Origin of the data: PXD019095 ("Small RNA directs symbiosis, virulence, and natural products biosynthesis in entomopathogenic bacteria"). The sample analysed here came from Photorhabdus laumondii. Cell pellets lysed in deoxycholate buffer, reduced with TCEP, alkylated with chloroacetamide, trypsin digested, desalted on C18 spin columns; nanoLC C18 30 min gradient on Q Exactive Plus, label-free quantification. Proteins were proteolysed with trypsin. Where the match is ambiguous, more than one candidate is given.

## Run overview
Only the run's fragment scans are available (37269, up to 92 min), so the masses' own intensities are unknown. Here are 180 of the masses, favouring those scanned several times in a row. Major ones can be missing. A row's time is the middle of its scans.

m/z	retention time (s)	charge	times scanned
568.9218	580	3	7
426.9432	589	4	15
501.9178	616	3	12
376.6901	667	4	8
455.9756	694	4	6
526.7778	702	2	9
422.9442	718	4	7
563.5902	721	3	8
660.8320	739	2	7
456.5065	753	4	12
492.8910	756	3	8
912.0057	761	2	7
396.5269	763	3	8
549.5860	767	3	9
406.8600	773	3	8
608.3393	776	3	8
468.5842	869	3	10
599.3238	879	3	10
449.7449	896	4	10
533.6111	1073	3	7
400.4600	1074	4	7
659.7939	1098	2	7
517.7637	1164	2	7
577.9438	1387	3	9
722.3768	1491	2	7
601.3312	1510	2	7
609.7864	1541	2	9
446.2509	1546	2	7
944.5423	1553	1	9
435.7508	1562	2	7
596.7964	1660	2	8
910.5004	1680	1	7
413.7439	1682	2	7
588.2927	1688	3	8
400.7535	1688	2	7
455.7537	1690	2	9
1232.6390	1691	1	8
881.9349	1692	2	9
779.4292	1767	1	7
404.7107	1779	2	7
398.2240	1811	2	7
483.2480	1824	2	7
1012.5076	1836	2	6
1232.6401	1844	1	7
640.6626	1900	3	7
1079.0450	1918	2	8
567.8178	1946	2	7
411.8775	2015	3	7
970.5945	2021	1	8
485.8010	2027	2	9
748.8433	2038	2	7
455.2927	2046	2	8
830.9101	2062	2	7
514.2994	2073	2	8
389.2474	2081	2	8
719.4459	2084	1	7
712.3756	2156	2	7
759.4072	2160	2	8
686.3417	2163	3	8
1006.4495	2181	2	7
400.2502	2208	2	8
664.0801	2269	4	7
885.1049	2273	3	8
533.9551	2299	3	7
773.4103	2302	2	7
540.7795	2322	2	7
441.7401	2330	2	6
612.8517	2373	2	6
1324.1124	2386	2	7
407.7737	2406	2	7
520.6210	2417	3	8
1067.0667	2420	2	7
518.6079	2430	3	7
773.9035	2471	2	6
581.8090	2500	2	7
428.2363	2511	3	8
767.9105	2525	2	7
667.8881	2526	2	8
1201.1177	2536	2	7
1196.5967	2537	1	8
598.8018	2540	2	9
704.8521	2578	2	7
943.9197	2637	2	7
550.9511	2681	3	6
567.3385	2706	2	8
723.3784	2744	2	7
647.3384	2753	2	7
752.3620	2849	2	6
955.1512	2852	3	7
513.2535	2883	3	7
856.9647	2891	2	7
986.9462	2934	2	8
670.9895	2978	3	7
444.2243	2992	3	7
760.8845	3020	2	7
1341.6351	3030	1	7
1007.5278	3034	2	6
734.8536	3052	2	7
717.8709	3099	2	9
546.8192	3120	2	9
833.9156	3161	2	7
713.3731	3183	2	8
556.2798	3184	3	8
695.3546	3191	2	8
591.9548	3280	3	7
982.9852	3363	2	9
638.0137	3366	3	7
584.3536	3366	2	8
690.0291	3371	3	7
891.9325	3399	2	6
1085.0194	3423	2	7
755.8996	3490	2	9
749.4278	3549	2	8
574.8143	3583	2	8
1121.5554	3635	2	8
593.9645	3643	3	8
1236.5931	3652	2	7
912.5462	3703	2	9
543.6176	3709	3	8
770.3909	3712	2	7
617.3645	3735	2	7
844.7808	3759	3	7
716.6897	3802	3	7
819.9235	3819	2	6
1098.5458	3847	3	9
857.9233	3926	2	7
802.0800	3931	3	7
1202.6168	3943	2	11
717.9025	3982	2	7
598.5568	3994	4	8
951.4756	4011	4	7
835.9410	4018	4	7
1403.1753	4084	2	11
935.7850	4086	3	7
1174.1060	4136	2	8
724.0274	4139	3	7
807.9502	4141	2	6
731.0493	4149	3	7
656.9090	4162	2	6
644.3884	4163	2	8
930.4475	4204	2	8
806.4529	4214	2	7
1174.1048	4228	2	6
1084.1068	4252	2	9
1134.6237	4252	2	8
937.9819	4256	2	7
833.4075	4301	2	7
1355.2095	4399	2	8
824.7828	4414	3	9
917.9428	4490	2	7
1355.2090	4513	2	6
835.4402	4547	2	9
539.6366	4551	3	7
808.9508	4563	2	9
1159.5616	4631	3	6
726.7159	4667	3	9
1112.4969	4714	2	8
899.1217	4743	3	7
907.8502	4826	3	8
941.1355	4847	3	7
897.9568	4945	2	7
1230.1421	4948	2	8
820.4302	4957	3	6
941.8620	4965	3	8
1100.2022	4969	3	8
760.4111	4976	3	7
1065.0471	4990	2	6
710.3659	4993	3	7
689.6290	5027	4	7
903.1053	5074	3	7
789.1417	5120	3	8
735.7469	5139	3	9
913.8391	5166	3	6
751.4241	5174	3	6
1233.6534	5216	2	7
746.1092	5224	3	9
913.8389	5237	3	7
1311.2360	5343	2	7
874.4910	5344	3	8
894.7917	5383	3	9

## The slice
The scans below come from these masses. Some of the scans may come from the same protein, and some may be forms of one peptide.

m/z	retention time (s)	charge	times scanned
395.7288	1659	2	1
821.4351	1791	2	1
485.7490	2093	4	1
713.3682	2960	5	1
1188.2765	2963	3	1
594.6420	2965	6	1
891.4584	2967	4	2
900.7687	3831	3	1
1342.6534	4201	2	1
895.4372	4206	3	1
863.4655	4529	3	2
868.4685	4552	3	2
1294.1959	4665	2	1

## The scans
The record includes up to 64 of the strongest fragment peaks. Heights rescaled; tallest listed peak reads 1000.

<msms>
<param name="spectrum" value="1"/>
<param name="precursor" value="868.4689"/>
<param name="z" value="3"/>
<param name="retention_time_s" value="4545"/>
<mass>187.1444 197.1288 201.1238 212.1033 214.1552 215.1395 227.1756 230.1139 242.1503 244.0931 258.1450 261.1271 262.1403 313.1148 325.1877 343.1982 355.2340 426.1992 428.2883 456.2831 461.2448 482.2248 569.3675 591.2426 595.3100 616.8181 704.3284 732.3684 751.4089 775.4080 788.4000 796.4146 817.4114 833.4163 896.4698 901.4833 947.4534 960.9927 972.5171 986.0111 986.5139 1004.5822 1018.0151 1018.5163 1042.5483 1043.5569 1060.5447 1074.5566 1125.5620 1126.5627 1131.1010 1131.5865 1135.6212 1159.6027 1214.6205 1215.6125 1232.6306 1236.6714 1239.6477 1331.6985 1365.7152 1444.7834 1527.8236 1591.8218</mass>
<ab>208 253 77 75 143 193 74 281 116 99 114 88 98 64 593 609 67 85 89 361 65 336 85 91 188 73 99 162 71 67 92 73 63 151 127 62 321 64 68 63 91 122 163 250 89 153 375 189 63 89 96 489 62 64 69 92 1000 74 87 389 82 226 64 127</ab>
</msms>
Likeliest peptide: ITQLLNESLM(ox)LVTALNTHIGYDK (probable, 90%)
Source protein: Fumarate hydratase class II (fumC, Q7N4H8)
Peak assignments: 1232.63 -> y11, 343.20 -> b3, 325.19 -> b3-H2O, 1131.59 -> y10, 1331.70 -> y12, 1060.54 -> y9, 456.28 -> b4, 482.22 -> y4, 947.45 -> y8, 230.11 -> int(TQ), 197.13 -> b2-H2O, 1018.52 -> y18 2+ M+1, 1444.78 -> y13, 187.14 -> a2, 215.14 -> b2, 1074.56 -> y19 2+, 595.31 -> y5, 1018.02 -> y18 2+, 732.37 -> y6, 833.42 -> y7, 214.16 -> int(QL-CO), 896.47 -> y16 2+, 1591.82 -> y14, 242.15 -> int(QL), 244.09 -> int(NE), 262.14 -> y2, 1131.10 -> y20 2+, 1215.61 -> y11-NH3, 986.51 -> y18-CH4SO 2+ M+1, 428.29 -> a4, 1042.55 -> y19-CH4SO 2+, 261.13 -> int(LM(ox)), 569.37 -> b5, 201.12 -> int(SL), 212.10 -> int(TQ-H2O), 227.18 -> int(LL), 616.82 -> y11 2+, 796.41 -> y14 2+, 1214.62 -> y11-H2O, 355.23 -> int(QLL), 461.24 -> int(SLM(ox)L), 1527.82 -> y14-CH4SO, 960.99 -> y17 2+, 1159.60 -> b10, 986.01 -> y18-CH4SO 2+
Probable co-eluting peptide: EDLPQELNAYMSAVAALNQSGNLR [z=3] - 788.40 -> y7, 901.48 -> y8, 972.52 -> y9, 1043.56 -> y10

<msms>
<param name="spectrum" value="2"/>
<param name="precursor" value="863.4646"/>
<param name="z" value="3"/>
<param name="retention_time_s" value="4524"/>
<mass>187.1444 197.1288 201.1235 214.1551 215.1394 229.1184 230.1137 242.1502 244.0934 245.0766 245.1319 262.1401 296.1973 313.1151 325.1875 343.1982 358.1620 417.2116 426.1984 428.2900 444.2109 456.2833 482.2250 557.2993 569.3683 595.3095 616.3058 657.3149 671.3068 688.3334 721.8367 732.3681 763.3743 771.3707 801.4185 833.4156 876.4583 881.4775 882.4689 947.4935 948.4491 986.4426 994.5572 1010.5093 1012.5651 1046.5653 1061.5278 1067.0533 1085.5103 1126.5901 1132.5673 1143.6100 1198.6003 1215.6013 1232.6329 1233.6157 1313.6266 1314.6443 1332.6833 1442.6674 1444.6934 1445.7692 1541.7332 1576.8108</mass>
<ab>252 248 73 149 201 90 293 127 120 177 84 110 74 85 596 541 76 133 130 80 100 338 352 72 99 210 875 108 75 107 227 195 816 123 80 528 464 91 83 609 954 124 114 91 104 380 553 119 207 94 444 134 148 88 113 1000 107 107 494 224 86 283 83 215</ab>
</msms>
Relative to scan 1, this peptide measures about 15.01 Da lighter. The peaks in common include scan 1's b3, b4, b5, y2, y4, y5, y6 and y7. Moved by the same mass, divided by the ion's charge: scan 1's y14 to 1576.81, y18 2+ to 1010.51, y19 2+ to 1067.05.
Likeliest peptide: ITQLLNESLMLVTALN(deam)THIGYDK (secure, 99%)
Source protein: Fumarate hydratase class II (fumC, Q7N4H8)
Peak assignments: 1233.62 -> y11, 948.45 -> y8, 325.19 -> b3-H2O, 1061.53 -> y9, 343.20 -> b3, 833.42 -> y7, 1332.68 -> y12, 1132.57 -> y10, 482.23 -> y4, 456.28 -> b4, 230.11 -> int(TQ), 1445.77 -> y13, 187.14 -> a2, 197.13 -> b2-H2O, 1576.81 -> y14, 595.31 -> y5, 215.14 -> b2, 732.37 -> y6, 214.16 -> int(QL-CO), 1143.61 -> b10, 417.21 -> y7 2+, 242.15 -> int(QL), 244.09 -> int(NE), 1067.05 -> y19 2+, 994.56 -> b9-H2O, 262.14 -> y2, 1012.57 -> b9, 444.21 -> int(LNES), 569.37 -> b5, 1126.59 -> b10-NH3, 881.48 -> b8-H2O, 1010.51 -> y18 2+, 229.12 -> int(LN(deam)), 1215.60 -> y11-H2O, 245.13 -> int(LM), 882.47 -> b8-H2O M+1, 428.29 -> a4, 201.12 -> int(SL)

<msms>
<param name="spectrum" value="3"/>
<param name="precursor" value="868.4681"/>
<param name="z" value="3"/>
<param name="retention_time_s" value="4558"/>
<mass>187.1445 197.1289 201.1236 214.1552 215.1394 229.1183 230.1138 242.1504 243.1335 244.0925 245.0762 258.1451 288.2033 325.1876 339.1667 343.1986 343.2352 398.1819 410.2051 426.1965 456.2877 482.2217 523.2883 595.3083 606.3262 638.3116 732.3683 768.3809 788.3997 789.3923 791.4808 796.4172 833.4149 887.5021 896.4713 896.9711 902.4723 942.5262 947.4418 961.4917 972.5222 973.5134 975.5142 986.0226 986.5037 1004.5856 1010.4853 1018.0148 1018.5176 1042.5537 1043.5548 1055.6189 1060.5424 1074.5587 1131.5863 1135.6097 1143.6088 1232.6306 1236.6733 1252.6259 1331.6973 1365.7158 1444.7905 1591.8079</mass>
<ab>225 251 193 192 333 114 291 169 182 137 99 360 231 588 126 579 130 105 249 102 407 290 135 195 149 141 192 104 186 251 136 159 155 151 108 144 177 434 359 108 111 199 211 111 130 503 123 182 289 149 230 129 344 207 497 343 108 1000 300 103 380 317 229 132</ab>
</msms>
Same precursor as scan 1 and at about the same time. The peaks in common include scan 1's y11, y12, y13, y14, y14 2+, y16 2+, y18 2+ and y19 2+.
Likeliest peptide: ITQLLNESLM(ox)LVTALNTHIGYDK (secure, 99%)
Source protein: Fumarate hydratase class II (fumC, Q7N4H8)
Peak assignments: 1232.63 -> y11, 325.19 -> b3-H2O, 343.20 -> b3, 1131.59 -> y10, 456.29 -> b4, 1331.70 -> y12, 1060.54 -> y9, 215.14 -> b2, 230.11 -> int(TQ), 482.22 -> y4, 1018.52 -> y18 2+ M+1, 197.13 -> b2-H2O, 1444.79 -> y13, 187.14 -> a2, 1074.56 -> y19 2+, 595.31 -> y5, 201.12 -> int(SL), 214.16 -> int(QL-CO), 732.37 -> y6, 1018.01 -> y18 2+, 242.15 -> int(QL), 796.42 -> y14 2+, 833.41 -> y7, 1042.55 -> y19-CH4SO 2+, 896.97 -> y16 2+ M+1, 244.09 -> int(NE), 1591.81 -> y14, 986.02 -> y18-CH4SO 2+, 896.47 -> y16 2+
Probable co-eluting peptide: EDLPQELNAYMSAVAALNQSGNLR [z=3] - 245.08 -> b2, 288.20 -> y2, 788.40 -> y7, 972.52 -> y9, 1010.49 -> b9, 1043.55 -> y10

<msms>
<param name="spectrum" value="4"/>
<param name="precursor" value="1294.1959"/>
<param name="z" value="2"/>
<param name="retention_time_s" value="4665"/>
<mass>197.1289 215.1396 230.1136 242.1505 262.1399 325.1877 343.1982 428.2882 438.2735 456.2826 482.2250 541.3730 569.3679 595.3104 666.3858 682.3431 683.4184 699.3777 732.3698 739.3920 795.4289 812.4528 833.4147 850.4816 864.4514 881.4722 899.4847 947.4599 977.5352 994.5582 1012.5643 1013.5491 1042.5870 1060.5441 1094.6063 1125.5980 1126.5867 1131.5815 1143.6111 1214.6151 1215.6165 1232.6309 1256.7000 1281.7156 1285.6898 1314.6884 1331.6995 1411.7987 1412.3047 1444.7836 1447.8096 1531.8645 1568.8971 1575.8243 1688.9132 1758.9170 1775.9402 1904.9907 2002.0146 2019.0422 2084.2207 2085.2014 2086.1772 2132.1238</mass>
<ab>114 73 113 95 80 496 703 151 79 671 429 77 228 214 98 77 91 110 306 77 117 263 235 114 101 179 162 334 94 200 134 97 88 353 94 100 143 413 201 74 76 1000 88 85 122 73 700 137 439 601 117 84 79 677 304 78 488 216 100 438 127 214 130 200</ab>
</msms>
Compared with scan 2, this peptide measures about 0.99 Da lighter. The peaks in common include scan 2's b5, b9, b10, y2, y4, y5, y6 and y7. Shifted by that mass: scan 2's y8 to 947.46, y9 to 1060.54, y10 to 1131.58, y11 to 1232.63, y12 to 1331.70.
Likeliest peptide: ITQLLNESLMLVTALNTHIGYDK (secure, 99%)
Source protein: Fumarate hydratase class II (fumC, Q7N4H8)
Peak assignments: 1232.63 -> y11, 343.20 -> b3, 1331.70 -> y12, 1575.82 -> y14, 456.28 -> b4, 1444.78 -> y13, 325.19 -> b3-H2O, 1775.94 -> y16, 2019.04 -> y18, 482.23 -> y4, 1131.58 -> y10, 1060.54 -> y9, 947.46 -> y8, 732.37 -> y6, 1688.91 -> y15, 812.45 -> b7, 833.41 -> y7, 569.37 -> b5, 1904.99 -> y17, 595.31 -> y5, 1143.61 -> b10, 2132.12 -> y19, 994.56 -> b9-H2O, 881.47 -> b8-H2O, 899.48 -> b8, 428.29 -> a4, 1126.59 -> b10-NH3, 1012.56 -> b9, 1285.69 -> p-NH3 2+, 795.43 -> b7-NH3, 197.13 -> b2-H2O, 230.11 -> int(TQ), 1125.60 -> b10-H2O, 2002.01 -> y18-NH3, 666.39 -> b6-NH3, 242.15 -> int(QL), 1256.70 -> b11, 262.14 -> y2, 438.27 -> b4-H2O, 1758.92 -> y16-NH3, 541.37 -> a5, 1215.62 -> y11-H2O M+1, 1214.62 -> y11-H2O, 215.14 -> b2

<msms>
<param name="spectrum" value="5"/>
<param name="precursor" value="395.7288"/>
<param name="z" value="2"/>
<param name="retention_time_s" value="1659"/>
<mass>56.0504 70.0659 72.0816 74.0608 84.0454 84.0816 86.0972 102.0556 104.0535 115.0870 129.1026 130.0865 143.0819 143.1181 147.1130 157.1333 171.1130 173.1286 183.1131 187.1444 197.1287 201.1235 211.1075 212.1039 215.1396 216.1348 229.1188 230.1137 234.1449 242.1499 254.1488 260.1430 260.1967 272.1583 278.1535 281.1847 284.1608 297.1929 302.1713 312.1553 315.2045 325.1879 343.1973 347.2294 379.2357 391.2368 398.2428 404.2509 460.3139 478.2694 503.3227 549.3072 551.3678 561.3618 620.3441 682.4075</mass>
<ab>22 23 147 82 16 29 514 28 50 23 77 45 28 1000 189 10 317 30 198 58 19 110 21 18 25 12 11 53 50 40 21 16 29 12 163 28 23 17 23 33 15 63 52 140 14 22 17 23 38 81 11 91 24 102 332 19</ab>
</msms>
Likeliest peptide: GLAASIMK (secure, 99%)
Source protein: Fumarate hydratase class II (fumC, Q7N4H8)
Peak assignments: 143.12 -> a2, 86.10 -> immonium L/I, 620.34 -> y6, 171.11 -> b2, 183.11 -> int(SI-H2O), 147.11 -> y1, 278.15 -> y2, 201.12 -> int(SI), 549.31 -> y5, 478.27 -> y4, 129.10 -> y1-H2O, 230.11 -> int(AAS), 343.20 -> int(LAAS), 104.05 -> immonium M, 130.09 -> y1-NH3, 242.15 -> b3, 173.13 -> int(SI-CO), 84.08 -> immonium K-NH3, 143.08 -> int(AA), 115.09 -> int(AA-CO), 391.24 -> y3, 254.15 -> int(ASI-H2O), 212.10 -> int(AAS-H2O), 260.14 -> y2-H2O, 272.16 -> int(ASI)
Probable co-eluting peptide: LLRPAMVAVSK [z=3] - 234.14 -> y2, 404.25 -> y4, 503.32 -> y5, 551.37 -> b5, 682.41 -> b6

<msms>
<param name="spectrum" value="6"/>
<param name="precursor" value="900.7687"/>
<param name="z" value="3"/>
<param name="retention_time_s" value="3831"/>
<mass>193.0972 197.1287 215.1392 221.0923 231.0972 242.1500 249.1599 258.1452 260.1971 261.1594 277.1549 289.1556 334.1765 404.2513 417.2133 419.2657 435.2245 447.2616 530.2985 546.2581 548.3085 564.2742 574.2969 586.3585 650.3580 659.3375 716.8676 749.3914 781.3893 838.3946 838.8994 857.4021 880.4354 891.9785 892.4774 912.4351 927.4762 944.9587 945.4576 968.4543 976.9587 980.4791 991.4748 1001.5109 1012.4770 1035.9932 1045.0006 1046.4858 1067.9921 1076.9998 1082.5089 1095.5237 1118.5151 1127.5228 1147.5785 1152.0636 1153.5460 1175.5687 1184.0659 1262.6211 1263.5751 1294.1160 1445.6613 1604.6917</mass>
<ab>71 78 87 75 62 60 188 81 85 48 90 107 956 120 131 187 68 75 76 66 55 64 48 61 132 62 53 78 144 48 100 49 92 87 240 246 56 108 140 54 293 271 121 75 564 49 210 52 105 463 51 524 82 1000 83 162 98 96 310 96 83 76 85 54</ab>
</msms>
Likeliest peptide: LGYLTEAEFDEWVRPEDM(ox)VGSLK (secure, 99%)
Source protein: Fumarate hydratase class II (fumC, Q7N4H8)
Peak assignments: 1127.52 -> y19 2+, 334.18 -> b3, 1012.48 -> y17 2+, 1095.52 -> y19-CH4SO 2+, 1077.00 -> y18 2+, 1184.07 -> y20 2+, 976.96 -> y16 2+, 980.48 -> y17-CH4SO 2+, 912.44 -> y15 2+, 1045.00 -> y18-CH4SO 2+, 249.16 -> int(YL-CO), 419.27 -> a4, 1152.06 -> y20-CH4SO 2+, 781.39 -> y13 2+, 945.46 -> y16-CH4SO 2+ M+1, 650.36 -> y6, 991.47 -> y9, 404.25 -> y4, 944.96 -> y16-CH4SO 2+, 1067.99 -> y18-H2O 2+, 838.90 -> y14 2+, 880.44 -> y15-CH4SO 2+, 277.15 -> int(YL), 215.14 -> int(LT), 260.20 -> y2, 1147.58 -> y10, 1118.52 -> y19-H2O 2+, 258.15 -> int(GSL), 197.13 -> int(LT-H2O), 749.39 -> y13-CH4SO 2+, 1294.12 -> y22 2+, 530.30 -> b5-H2O, 447.26 -> b4, 221.09 -> int(GY), 193.10 -> int(GY-CO), 435.22 -> int(GYLT), 659.34 -> b6-H2O, 231.10 -> int(TE), 586.36 -> y6-CH4SO, 927.48 -> y9-CH4SO, 548.31 -> b5, 968.45 -> b16 2+, 716.87 -> y12 2+, 574.30 -> y10 2+

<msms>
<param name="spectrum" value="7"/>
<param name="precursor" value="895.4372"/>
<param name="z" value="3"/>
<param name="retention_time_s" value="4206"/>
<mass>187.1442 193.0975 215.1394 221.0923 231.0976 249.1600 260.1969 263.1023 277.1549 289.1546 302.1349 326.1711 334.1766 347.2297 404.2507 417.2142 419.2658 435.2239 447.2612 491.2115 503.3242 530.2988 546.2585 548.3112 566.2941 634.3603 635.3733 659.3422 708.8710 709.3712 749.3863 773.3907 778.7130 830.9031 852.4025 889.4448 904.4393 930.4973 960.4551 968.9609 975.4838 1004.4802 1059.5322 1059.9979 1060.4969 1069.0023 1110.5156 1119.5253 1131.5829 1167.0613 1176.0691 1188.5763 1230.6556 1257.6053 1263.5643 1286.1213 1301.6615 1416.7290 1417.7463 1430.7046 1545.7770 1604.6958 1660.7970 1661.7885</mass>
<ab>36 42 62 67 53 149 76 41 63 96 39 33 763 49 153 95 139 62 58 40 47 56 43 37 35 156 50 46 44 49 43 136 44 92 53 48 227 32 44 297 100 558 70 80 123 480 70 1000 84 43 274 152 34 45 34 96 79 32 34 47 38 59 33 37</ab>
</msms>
Against scan 6, the neutral mass is about 15.99 Da lighter. Recurring here: scan 6's b3, b4, b5, y2 and y4. Shifted by that mass, divided by the ion's charge: that scan's y6 to 634.36, y9 to 975.48, y10 to 1131.58, y10 2+ to 566.29, y12 2+ to 708.87.
Likeliest peptide: LGYLTEAEFDEWVRPEDMVGSLK (secure, 99%)
Source protein: Fumarate hydratase class II (fumC, Q7N4H8)
Peak assignments: 1119.53 -> y19 2+, 334.18 -> b3, 1004.48 -> y17 2+, 1069.00 -> y18 2+, 968.96 -> y16 2+, 1176.07 -> y20 2+, 904.44 -> y15 2+, 634.36 -> y6, 404.25 -> y4, 249.16 -> int(YL-CO), 419.27 -> a4, 773.39 -> y13 2+, 1060.50 -> y18-NH3 2+, 975.48 -> y9, 1286.12 -> y22 2+, 830.90 -> y14 2+, 1131.58 -> y10, 1060.00 -> y18-H2O 2+, 260.20 -> y2, 1110.52 -> y19-H2O 2+, 221.09 -> int(GY), 277.15 -> int(YL), 215.14 -> int(LT), 435.22 -> int(GYLT), 447.26 -> b4, 530.30 -> b5-H2O, 231.10 -> int(TE), 635.37 -> y6 M+1, 709.37 -> y12 2+ M+1, 347.23 -> y3, 503.32 -> y5, 659.34 -> b6-H2O, 1257.61 -> y21 2+, 960.46 -> y16-NH3 2+, 708.87 -> y12 2+, 749.39 -> y7, 1167.06 -> y20-H2O 2+, 193.10 -> int(GY-CO), 302.13 -> int(TEA), 1545.78 -> y13, 1661.79 -> y14 M+1, 548.31 -> b5, 187.14 -> int(LT-CO), 566.29 -> y10 2+, 1230.66 -> y11, 1417.75 -> y12 M+1, 1660.80 -> y14, 1416.73 -> y12
Probable co-eluting peptide: FDVEIEEDLVEEVAR [z=2] - 263.10 -> b2, 491.21 -> b4, 930.50 -> y8, 1059.53 -> y9, 1188.58 -> y10, 1301.66 -> y11, 1430.70 -> y12

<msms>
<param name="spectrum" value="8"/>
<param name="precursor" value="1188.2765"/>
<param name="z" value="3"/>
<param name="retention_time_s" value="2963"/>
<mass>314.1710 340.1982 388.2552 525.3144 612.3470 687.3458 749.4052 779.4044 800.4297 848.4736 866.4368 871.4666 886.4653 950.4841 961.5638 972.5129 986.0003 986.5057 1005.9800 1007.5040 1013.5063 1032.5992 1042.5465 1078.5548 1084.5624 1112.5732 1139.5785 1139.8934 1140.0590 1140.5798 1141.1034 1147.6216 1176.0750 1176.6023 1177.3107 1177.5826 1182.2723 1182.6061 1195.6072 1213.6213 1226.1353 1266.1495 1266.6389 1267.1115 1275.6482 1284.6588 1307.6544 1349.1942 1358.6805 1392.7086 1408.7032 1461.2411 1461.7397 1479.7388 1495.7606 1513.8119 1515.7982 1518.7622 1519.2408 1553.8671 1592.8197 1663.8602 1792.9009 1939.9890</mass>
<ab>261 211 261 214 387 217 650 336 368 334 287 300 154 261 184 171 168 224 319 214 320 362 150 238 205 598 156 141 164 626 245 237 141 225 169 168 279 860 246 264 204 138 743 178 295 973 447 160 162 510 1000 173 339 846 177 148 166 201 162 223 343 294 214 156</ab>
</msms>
Likeliest peptide: LAELTNHSFVTAPNKFEALATC(cam)DALVHSHGALK (secure, 99%)
Source protein: Fumarate hydratase class II (fumC, Q7N4H8)
Peak assignments: 1408.70 -> y13, 1284.66 -> b12, 1182.61 -> p-NH3 3+, 1479.74 -> y14, 1266.64 -> b12-H2O, 749.41 -> y7, 1112.57 -> b10, 1392.71 -> y26 2+, 1307.65 -> y12, 612.35 -> y6, 1032.60 -> y10, 1592.82 -> y15, 1461.74 -> y14-H2O, 779.40 -> b7, 848.47 -> y8, 1013.51 -> b9, 1663.86 -> y16, 866.44 -> b8, 1182.27 -> p-H2O 3+, 1213.62 -> b11, 388.26 -> y4, 950.48 -> b17 2+, 314.17 -> b3, 1195.61 -> b11-H2O, 1147.62 -> y11, 986.51 -> b18 2+ M+1, 687.35 -> int(PNKFEA), 525.31 -> y5, 1792.90 -> y17, 340.20 -> int(PNK), 1226.14 -> y23 2+, 961.56 -> y9, 1495.76 -> b14, 1461.24 -> y27 2+, 986.00 -> b18 2+, 1349.19 -> y25 2+, 1042.55 -> b19 2+

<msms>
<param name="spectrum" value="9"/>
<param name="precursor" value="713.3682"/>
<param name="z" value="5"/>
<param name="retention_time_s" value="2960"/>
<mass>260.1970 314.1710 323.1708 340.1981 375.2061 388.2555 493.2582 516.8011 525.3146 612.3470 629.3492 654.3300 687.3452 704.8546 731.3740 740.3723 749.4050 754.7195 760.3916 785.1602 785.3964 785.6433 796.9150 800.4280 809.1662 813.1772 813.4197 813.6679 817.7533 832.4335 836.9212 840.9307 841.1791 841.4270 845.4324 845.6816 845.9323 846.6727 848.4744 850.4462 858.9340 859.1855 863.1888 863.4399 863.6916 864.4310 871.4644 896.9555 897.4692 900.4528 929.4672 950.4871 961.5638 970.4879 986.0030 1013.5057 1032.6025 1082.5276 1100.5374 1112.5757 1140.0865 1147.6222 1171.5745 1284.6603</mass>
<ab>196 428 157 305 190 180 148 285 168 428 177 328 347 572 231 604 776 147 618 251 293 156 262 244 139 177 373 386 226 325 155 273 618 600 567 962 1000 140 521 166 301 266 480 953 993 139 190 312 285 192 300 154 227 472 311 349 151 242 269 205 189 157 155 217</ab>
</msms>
Same neutral mass as scan 8, at another charge and at about the same time. Shared peaks include that scan's y4, y5, y6, y7, y8, y9, y10 and y11.
Likeliest peptide: LAELTNHSFVTAPNKFEALATC(cam)DALVHSHGALK (secure, 99%)
Source protein: Fumarate hydratase class II (fumC, Q7N4H8)
Peak assignments: 749.41 -> y7, 760.39 -> y21 3+, 740.37 -> y14 2+, 704.85 -> y13 2+, 848.47 -> y8, 970.49 -> y18 2+, 612.35 -> y6, 314.17 -> b3, 1013.51 -> b9, 687.35 -> int(PNKFEA), 654.33 -> y12 2+, 832.43 -> y16 2+, 896.96 -> y17 2+, 986.00 -> b18 2+, 340.20 -> int(PNK), 897.47 -> y17 2+ M+1, 516.80 -> y10 2+, 796.92 -> y15 2+, 961.56 -> y9, 817.75 -> y23 3+, 1284.66 -> b12, 1112.58 -> b10, 260.20 -> y2, 375.21 -> y7 2+, 1140.09 -> y21 2+, 388.26 -> y4, 525.31 -> y5, 1147.62 -> y11, 950.49 -> b17 2+, 1032.60 -> y10

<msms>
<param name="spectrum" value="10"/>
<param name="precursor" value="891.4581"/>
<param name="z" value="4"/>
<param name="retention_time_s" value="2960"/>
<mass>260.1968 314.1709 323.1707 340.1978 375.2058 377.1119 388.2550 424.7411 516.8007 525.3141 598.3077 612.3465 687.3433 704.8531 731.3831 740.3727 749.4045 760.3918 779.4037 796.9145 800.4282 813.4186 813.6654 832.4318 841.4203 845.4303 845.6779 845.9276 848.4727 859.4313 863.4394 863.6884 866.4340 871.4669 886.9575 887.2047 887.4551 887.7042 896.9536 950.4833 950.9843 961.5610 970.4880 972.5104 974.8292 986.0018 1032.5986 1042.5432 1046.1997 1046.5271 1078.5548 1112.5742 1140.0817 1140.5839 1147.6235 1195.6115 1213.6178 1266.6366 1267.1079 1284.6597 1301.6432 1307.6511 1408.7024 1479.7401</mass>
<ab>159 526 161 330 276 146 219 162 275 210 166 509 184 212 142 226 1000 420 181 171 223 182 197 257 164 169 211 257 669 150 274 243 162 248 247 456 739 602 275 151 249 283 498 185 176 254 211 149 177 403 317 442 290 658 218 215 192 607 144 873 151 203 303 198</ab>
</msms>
The same neutral mass as scan 9, in a different charge state and at about the same time. Shared peaks include scan 9's y13 2+, y14 2+, y15 2+, y16 2+, y17 2+, y18 2+, y21 2+ and y21 3+.
Likeliest peptide: LAELTNHSFVTAPNKFEALATC(cam)DALVHSHGALK (secure, 99%)
Source protein: Fumarate hydratase class II (fumC, Q7N4H8)
Peak assignments: 749.40 -> y7, 1284.66 -> b12, 887.46 -> p-NH3 4+ M+1, 848.47 -> y8, 1140.58 -> y21 2+ M+1, 1266.64 -> b12-H2O, 887.70 -> p-NH3 4+ M+2, 314.17 -> b3, 612.35 -> y6, 970.49 -> y18 2+, 887.20 -> p-NH3 4+, 1112.57 -> b10, 760.39 -> y21 3+, 1046.53 -> y29 3+ M+1, 340.20 -> int(PNK), 1408.70 -> y13, 1140.08 -> y21 2+, 961.56 -> y9, 375.21 -> y7 2+, 896.95 -> y17 2+, 516.80 -> y10 2+, 832.43 -> y16 2+, 845.93 -> y31 4+ M+2, 986.00 -> b18 2+, 950.98 -> b17 2+ M+1, 886.96 -> p-H2O 4+, 740.37 -> y14 2+, 388.26 -> y4, 1147.62 -> y11, 1195.61 -> b11-H2O, 704.85 -> y13 2+, 845.68 -> y31 4+ M+1, 1032.60 -> y10, 525.31 -> y5, 1307.65 -> y12, 1479.74 -> y14, 1213.62 -> b11, 687.34 -> int(PNKFEA), 779.40 -> b7, 1046.20 -> y29 3+, 796.91 -> y15 2+, 845.43 -> y31 4+, 598.31 -> y17 3+, 424.74 -> y8 2+, 866.43 -> b8, 260.20 -> y2, 950.48 -> b17 2+, 1301.64 -> b24 2+, 1042.54 -> b19 2+, 377.11 -> int(TC(cam)D)

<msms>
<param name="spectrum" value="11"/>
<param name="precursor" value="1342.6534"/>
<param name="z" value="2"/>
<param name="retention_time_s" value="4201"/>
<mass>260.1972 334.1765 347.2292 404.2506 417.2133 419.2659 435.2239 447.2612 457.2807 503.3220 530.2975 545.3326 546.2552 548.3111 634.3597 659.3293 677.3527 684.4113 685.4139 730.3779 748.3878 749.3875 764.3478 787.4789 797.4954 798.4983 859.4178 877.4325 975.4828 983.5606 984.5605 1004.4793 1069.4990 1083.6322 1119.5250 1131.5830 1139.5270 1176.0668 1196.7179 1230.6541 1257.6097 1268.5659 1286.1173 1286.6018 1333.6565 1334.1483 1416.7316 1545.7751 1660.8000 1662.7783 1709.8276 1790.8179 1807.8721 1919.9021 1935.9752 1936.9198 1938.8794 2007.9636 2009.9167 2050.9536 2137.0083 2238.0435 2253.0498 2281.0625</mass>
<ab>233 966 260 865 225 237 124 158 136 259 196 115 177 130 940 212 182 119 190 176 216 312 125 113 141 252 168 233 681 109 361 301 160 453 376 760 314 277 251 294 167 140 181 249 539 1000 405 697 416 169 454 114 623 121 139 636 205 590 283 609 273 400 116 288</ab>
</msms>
The same neutral mass as scan 7, at another charge and at about the same time. Recurring here: that scan's y12, y13, y14, y17 2+, y19 2+, y20 2+, y21 2+ and y22 2+.
Likeliest peptide: LGYLTEAEFDEWVRPEDMVGSLK (secure, 99%)
Source protein: Fumarate hydratase class II (fumC, Q7N4H8)
Peak assignments: 1334.15 -> p-NH3 2+, 334.18 -> b3, 634.36 -> y6, 404.25 -> y4, 1131.58 -> y10, 1545.78 -> y13, 975.48 -> y9, 1936.92 -> y16, 1807.87 -> y15, 2050.95 -> b17, 2007.96 -> y17, 1333.66 -> p-H2O 2+, 1709.83 -> b14, 1660.80 -> y14, 1416.73 -> y12, 2238.04 -> y19, 1119.53 -> y19 2+, 1139.53 -> b10, 749.39 -> y7, 1004.48 -> y17 2+, 1230.65 -> y11, 2281.06 -> b19, 1176.07 -> y20 2+, 2137.01 -> y18, 347.23 -> y3, 503.32 -> y5, 1286.60 -> y22 2+ M+1, 419.27 -> a4, 877.43 -> b8, 260.20 -> y2, 748.39 -> b7, 530.30 -> b5-H2O, 677.35 -> b6, 1286.12 -> y22 2+, 730.38 -> b7-H2O, 859.42 -> b8-H2O, 1257.61 -> y21 2+, 447.26 -> b4, 1268.57 -> b11, 548.31 -> b5, 435.22 -> int(GYLT), 1919.90 -> y16-NH3, 2253.05 -> a19

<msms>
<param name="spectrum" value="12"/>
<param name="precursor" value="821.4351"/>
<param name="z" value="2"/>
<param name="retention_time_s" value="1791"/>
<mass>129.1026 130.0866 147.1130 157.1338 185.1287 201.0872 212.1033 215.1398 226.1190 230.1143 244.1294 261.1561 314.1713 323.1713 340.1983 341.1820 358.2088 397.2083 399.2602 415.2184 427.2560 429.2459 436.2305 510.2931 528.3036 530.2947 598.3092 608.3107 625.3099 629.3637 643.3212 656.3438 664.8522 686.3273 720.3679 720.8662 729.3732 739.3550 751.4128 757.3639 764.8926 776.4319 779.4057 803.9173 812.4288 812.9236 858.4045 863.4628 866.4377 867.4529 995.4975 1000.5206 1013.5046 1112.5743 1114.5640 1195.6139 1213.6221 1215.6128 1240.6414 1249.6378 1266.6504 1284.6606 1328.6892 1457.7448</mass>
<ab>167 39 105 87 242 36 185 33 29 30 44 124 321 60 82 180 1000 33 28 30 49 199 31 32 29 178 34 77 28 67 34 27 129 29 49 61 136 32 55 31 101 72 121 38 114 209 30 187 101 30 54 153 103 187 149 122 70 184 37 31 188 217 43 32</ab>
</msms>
Against scan 10, the neutral mass is about 1920.95 Da lighter. Shared peaks include that scan's b3, b7, b8, b10, b11 and b12.
Likeliest peptide: LAELTNHSFVTAPNK (secure, 99%)
Source protein: Fumarate hydratase class II (fumC, Q7N4H8)
Peak assignments: 358.21 -> y3, 314.17 -> b3, 185.13 -> b2, 1284.66 -> b12, 812.92 -> p-NH3 2+, 429.25 -> y4, 1266.65 -> b12-H2O, 1112.57 -> b10, 863.46 -> y8, 212.10 -> int(PN), 1215.61 -> y11, 341.18 -> y3-NH3, 530.29 -> y5, 129.10 -> y1-H2O, 1000.52 -> y9, 1114.56 -> y10, 729.37 -> y13 2+, 664.85 -> y12 2+, 261.16 -> y2, 1195.61 -> b11-H2O, 779.41 -> b7, 812.43 -> p-H2O 2+, 147.11 -> y1, 1013.50 -> b9, 764.89 -> y14 2+, 866.44 -> b8, 157.13 -> a2, 340.20 -> y3-H2O, 608.31 -> y11 2+, 776.43 -> y7, 1213.62 -> b11, 629.36 -> y6, 720.87 -> y13-NH3 2+, 751.41 -> a7, 995.50 -> b9-H2O, 427.26 -> b4, 720.37 -> y13-H2O 2+, 244.13 -> y2-NH3, 1328.69 -> y12, 130.09 -> y1-NH3, 201.09 -> int(AE), 598.31 -> b11-H2O 2+, 215.14 -> int(LT), 510.29 -> b5-H2O, 1457.74 -> y13, 867.45 -> b8 M+1, 415.22 -> int(AELT), 528.30 -> b5, 399.26 -> a4, 656.34 -> y12-NH3 2+

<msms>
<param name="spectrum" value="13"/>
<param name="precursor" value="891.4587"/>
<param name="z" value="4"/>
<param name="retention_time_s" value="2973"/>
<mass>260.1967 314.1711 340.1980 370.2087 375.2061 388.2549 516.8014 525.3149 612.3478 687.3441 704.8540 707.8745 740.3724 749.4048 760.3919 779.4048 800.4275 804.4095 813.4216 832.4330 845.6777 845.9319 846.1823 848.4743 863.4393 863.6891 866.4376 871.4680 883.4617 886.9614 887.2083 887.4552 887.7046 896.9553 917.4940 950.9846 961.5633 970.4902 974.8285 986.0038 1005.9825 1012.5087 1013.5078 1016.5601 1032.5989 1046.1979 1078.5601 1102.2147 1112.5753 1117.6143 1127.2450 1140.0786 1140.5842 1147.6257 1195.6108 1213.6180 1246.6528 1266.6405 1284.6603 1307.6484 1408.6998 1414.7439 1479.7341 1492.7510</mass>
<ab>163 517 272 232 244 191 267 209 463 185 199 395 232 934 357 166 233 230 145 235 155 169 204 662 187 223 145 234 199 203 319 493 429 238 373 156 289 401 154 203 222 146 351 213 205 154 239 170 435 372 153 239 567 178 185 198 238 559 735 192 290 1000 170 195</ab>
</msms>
The same neutral mass as scan 9, in a different charge state and at about the same time. Recurring here: that scan's y11, y13 2+, y14 2+, y16 2+, y17 2+, y18 2+, y21 2+ and y21 3+.
Likeliest peptide: LAELTNHSFVTAPNKFEALATC(cam)DALVHSHGALK (secure, 99%)
Source protein: Fumarate hydratase class II (fumC, Q7N4H8)
Peak assignments: 749.40 -> y7, 1284.66 -> b12, 848.47 -> y8, 1140.58 -> y21 2+ M+1, 1266.64 -> b12-H2O, 314.17 -> b3, 887.46 -> p-NH3 4+ M+1, 612.35 -> y6, 1112.58 -> b10, 887.70 -> p-NH3 4+ M+2, 970.49 -> y18 2+, 760.39 -> y21 3+, 1013.51 -> b9, 887.21 -> p-NH3 4+, 1408.70 -> y13, 961.56 -> y9, 340.20 -> int(PNK), 516.80 -> y10 2+, 375.21 -> y7 2+, 1140.08 -> y21 2+, 896.96 -> y17 2+, 832.43 -> y16 2+, 740.37 -> y14 2+, 525.31 -> y5, 1032.60 -> y10, 886.96 -> p-H2O 4+, 986.00 -> b18 2+, 704.85 -> y13 2+, 1213.62 -> b11, 1307.65 -> y12, 388.25 -> y4, 687.34 -> int(PNKFEA), 1195.61 -> b11-H2O, 1147.63 -> y11, 1479.73 -> y14, 779.40 -> b7, 260.20 -> y2, 1046.20 -> y29 3+, 1012.51 -> y28 3+, 866.44 -> b8

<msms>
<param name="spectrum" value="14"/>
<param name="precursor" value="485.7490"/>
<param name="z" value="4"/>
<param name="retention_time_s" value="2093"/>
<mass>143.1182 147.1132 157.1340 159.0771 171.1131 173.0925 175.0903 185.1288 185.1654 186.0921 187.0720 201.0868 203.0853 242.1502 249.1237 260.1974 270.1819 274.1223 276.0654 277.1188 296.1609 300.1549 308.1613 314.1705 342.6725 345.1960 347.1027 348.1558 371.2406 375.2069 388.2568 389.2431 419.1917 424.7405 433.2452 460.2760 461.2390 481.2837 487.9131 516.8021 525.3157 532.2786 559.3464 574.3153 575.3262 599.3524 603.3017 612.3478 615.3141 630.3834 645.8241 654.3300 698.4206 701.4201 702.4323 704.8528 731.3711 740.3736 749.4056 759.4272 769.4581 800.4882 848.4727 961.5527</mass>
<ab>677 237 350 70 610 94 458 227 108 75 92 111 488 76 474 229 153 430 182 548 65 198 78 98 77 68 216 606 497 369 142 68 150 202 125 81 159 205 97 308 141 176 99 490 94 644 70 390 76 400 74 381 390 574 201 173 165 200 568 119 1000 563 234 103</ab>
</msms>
Relative to scan 10, the neutral mass is about 1622.84 Da lighter. The peaks in common include scan 10's y7, y7 2+, y8, y8 2+, y9, y10 2+, y13 2+ and y14 2+.
Likeliest peptide: FEALATC(cam)DALVHSHGALK (secure, 99%)
Source protein: Fumarate hydratase class II (fumC, Q7N4H8)
Peak assignments: 348.16 -> b3, 749.41 -> y7, 277.12 -> b2, 574.32 -> y11 2+, 249.12 -> a2, 612.35 -> y6, 654.33 -> y12 2+, 375.21 -> y7 2+, 157.13 -> int(AL-CO), 516.80 -> y10 2+, 147.11 -> y1, 848.47 -> y8, 260.20 -> y2, 185.13 -> int(AL), 347.10 -> int(C(cam)DA), 481.28 -> y9 2+, 424.74 -> y8 2+, 740.37 -> y14 2+, 300.15 -> int(DAL), 276.07 -> int(C(cam)D), 532.28 -> b5, 704.85 -> y13 2+, 461.24 -> b4, 388.26 -> y4, 525.32 -> y5, 433.25 -> a4, 201.09 -> int(EA), 961.55 -> y9, 314.17 -> int(EAL), 173.09 -> int(AT), 187.07 -> int(DA), 615.31 -> b6-H2O, 242.15 -> int(GAL), 645.82 -> y12-NH3 2+, 159.08 -> int(DA-CO), 296.16 -> int(EAL-H2O)
Probable co-eluting peptide: AVVAAVAELK [z=2] - 171.11 -> b2, 270.18 -> b3, 389.24 -> y3, 460.28 -> y4, 559.35 -> y5, 630.38 -> y6, 701.42 -> y7, 800.49 -> y8

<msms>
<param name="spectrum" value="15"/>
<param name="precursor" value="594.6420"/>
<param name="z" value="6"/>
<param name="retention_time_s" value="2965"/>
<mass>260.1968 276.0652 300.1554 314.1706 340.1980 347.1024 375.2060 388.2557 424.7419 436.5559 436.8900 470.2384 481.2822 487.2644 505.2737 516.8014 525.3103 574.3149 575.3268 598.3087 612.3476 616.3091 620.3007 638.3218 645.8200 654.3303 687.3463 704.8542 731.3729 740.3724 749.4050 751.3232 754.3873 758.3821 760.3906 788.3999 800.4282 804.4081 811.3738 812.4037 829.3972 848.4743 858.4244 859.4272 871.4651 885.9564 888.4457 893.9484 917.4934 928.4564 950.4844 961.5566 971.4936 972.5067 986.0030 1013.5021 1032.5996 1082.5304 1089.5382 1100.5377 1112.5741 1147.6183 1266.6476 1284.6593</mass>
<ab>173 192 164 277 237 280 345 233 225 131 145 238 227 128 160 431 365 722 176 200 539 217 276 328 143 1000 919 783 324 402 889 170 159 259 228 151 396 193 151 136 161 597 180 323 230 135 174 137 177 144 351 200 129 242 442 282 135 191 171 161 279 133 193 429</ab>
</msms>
The same neutral mass as scan 8, in a different charge state and at about the same time. The peaks in common include that scan's y4, y5, y6, y7, y8, y9, y10 and y11.
Likeliest peptide: LAELTNHSFVTAPNKFEALATC(cam)DALVHSHGALK (secure, 99%)
Source protein: Fumarate hydratase class II (fumC, Q7N4H8)
Peak assignments: 654.33 -> y12 2+, 687.35 -> int(PNKFEA), 749.41 -> y7, 704.85 -> y13 2+, 574.31 -> y11 2+, 848.47 -> y8, 612.35 -> y6, 986.00 -> b18 2+, 516.80 -> y10 2+, 1284.66 -> b12, 740.37 -> y14 2+, 525.31 -> y5, 950.48 -> b17 2+, 375.21 -> y7 2+, 1013.50 -> b9, 347.10 -> int(C(cam)DA), 1112.57 -> b10, 314.17 -> b3, 470.24 -> y13 3+, 340.20 -> int(PNK), 388.26 -> y4, 760.39 -> y21 3+, 481.28 -> y9 2+, 424.74 -> y8 2+, 616.31 -> int(PNKFE), 961.56 -> y9, 598.31 -> y17 3+, 1266.65 -> b12-H2O, 276.07 -> int(C(cam)D), 888.45 -> y17-NH3 2+, 260.20 -> y2, 300.16 -> int(DAL), 788.40 -> y15-NH3 2+, 436.89 -> y12 3+ M+1, 645.82 -> y12-NH3 2+, 885.96 -> b16 2+, 1032.60 -> y10, 1147.62 -> y11, 436.56 -> y12 3+, 487.26 -> int(PNKF)

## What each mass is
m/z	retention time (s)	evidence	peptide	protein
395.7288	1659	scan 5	GLAASIMK	fumC
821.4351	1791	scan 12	LAELTNHSFVTAPNK	fumC
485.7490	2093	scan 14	FEALATC(cam)DALVHSHGALK	fumC
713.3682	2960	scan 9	LAELTNHSFVTAPNKFEALATC(cam)DALVHSHGALK	fumC
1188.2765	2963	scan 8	LAELTNHSFVTAPNKFEALATC(cam)DALVHSHGALK	fumC
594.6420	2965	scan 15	LAELTNHSFVTAPNKFEALATC(cam)DALVHSHGALK	fumC
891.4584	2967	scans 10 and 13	LAELTNHSFVTAPNKFEALATC(cam)DALVHSHGALK	fumC
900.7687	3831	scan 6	LGYLTEAEFDEWVRPEDM(ox)VGSLK	fumC
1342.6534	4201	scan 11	LGYLTEAEFDEWVRPEDMVGSLK	fumC
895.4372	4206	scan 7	LGYLTEAEFDEWVRPEDMVGSLK	fumC
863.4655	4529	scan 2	ITQLLNESLMLVTALN(deam)THIGYDK	fumC
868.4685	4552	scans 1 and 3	ITQLLNESLM(ox)LVTALNTHIGYDK	fumC
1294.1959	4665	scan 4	ITQLLNESLMLVTALNTHIGYDK	fumC

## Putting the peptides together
- Scans 1, 2, 3, 4, 5, 6, 7, 8, 9, 10, 11, 12, 13, 14 and 15: 6 peptides of Fumarate hydratase class II (fumC, Q7N4H8). These scans cover residues 250-290, 398-420 and 442-464 of its 464 residues.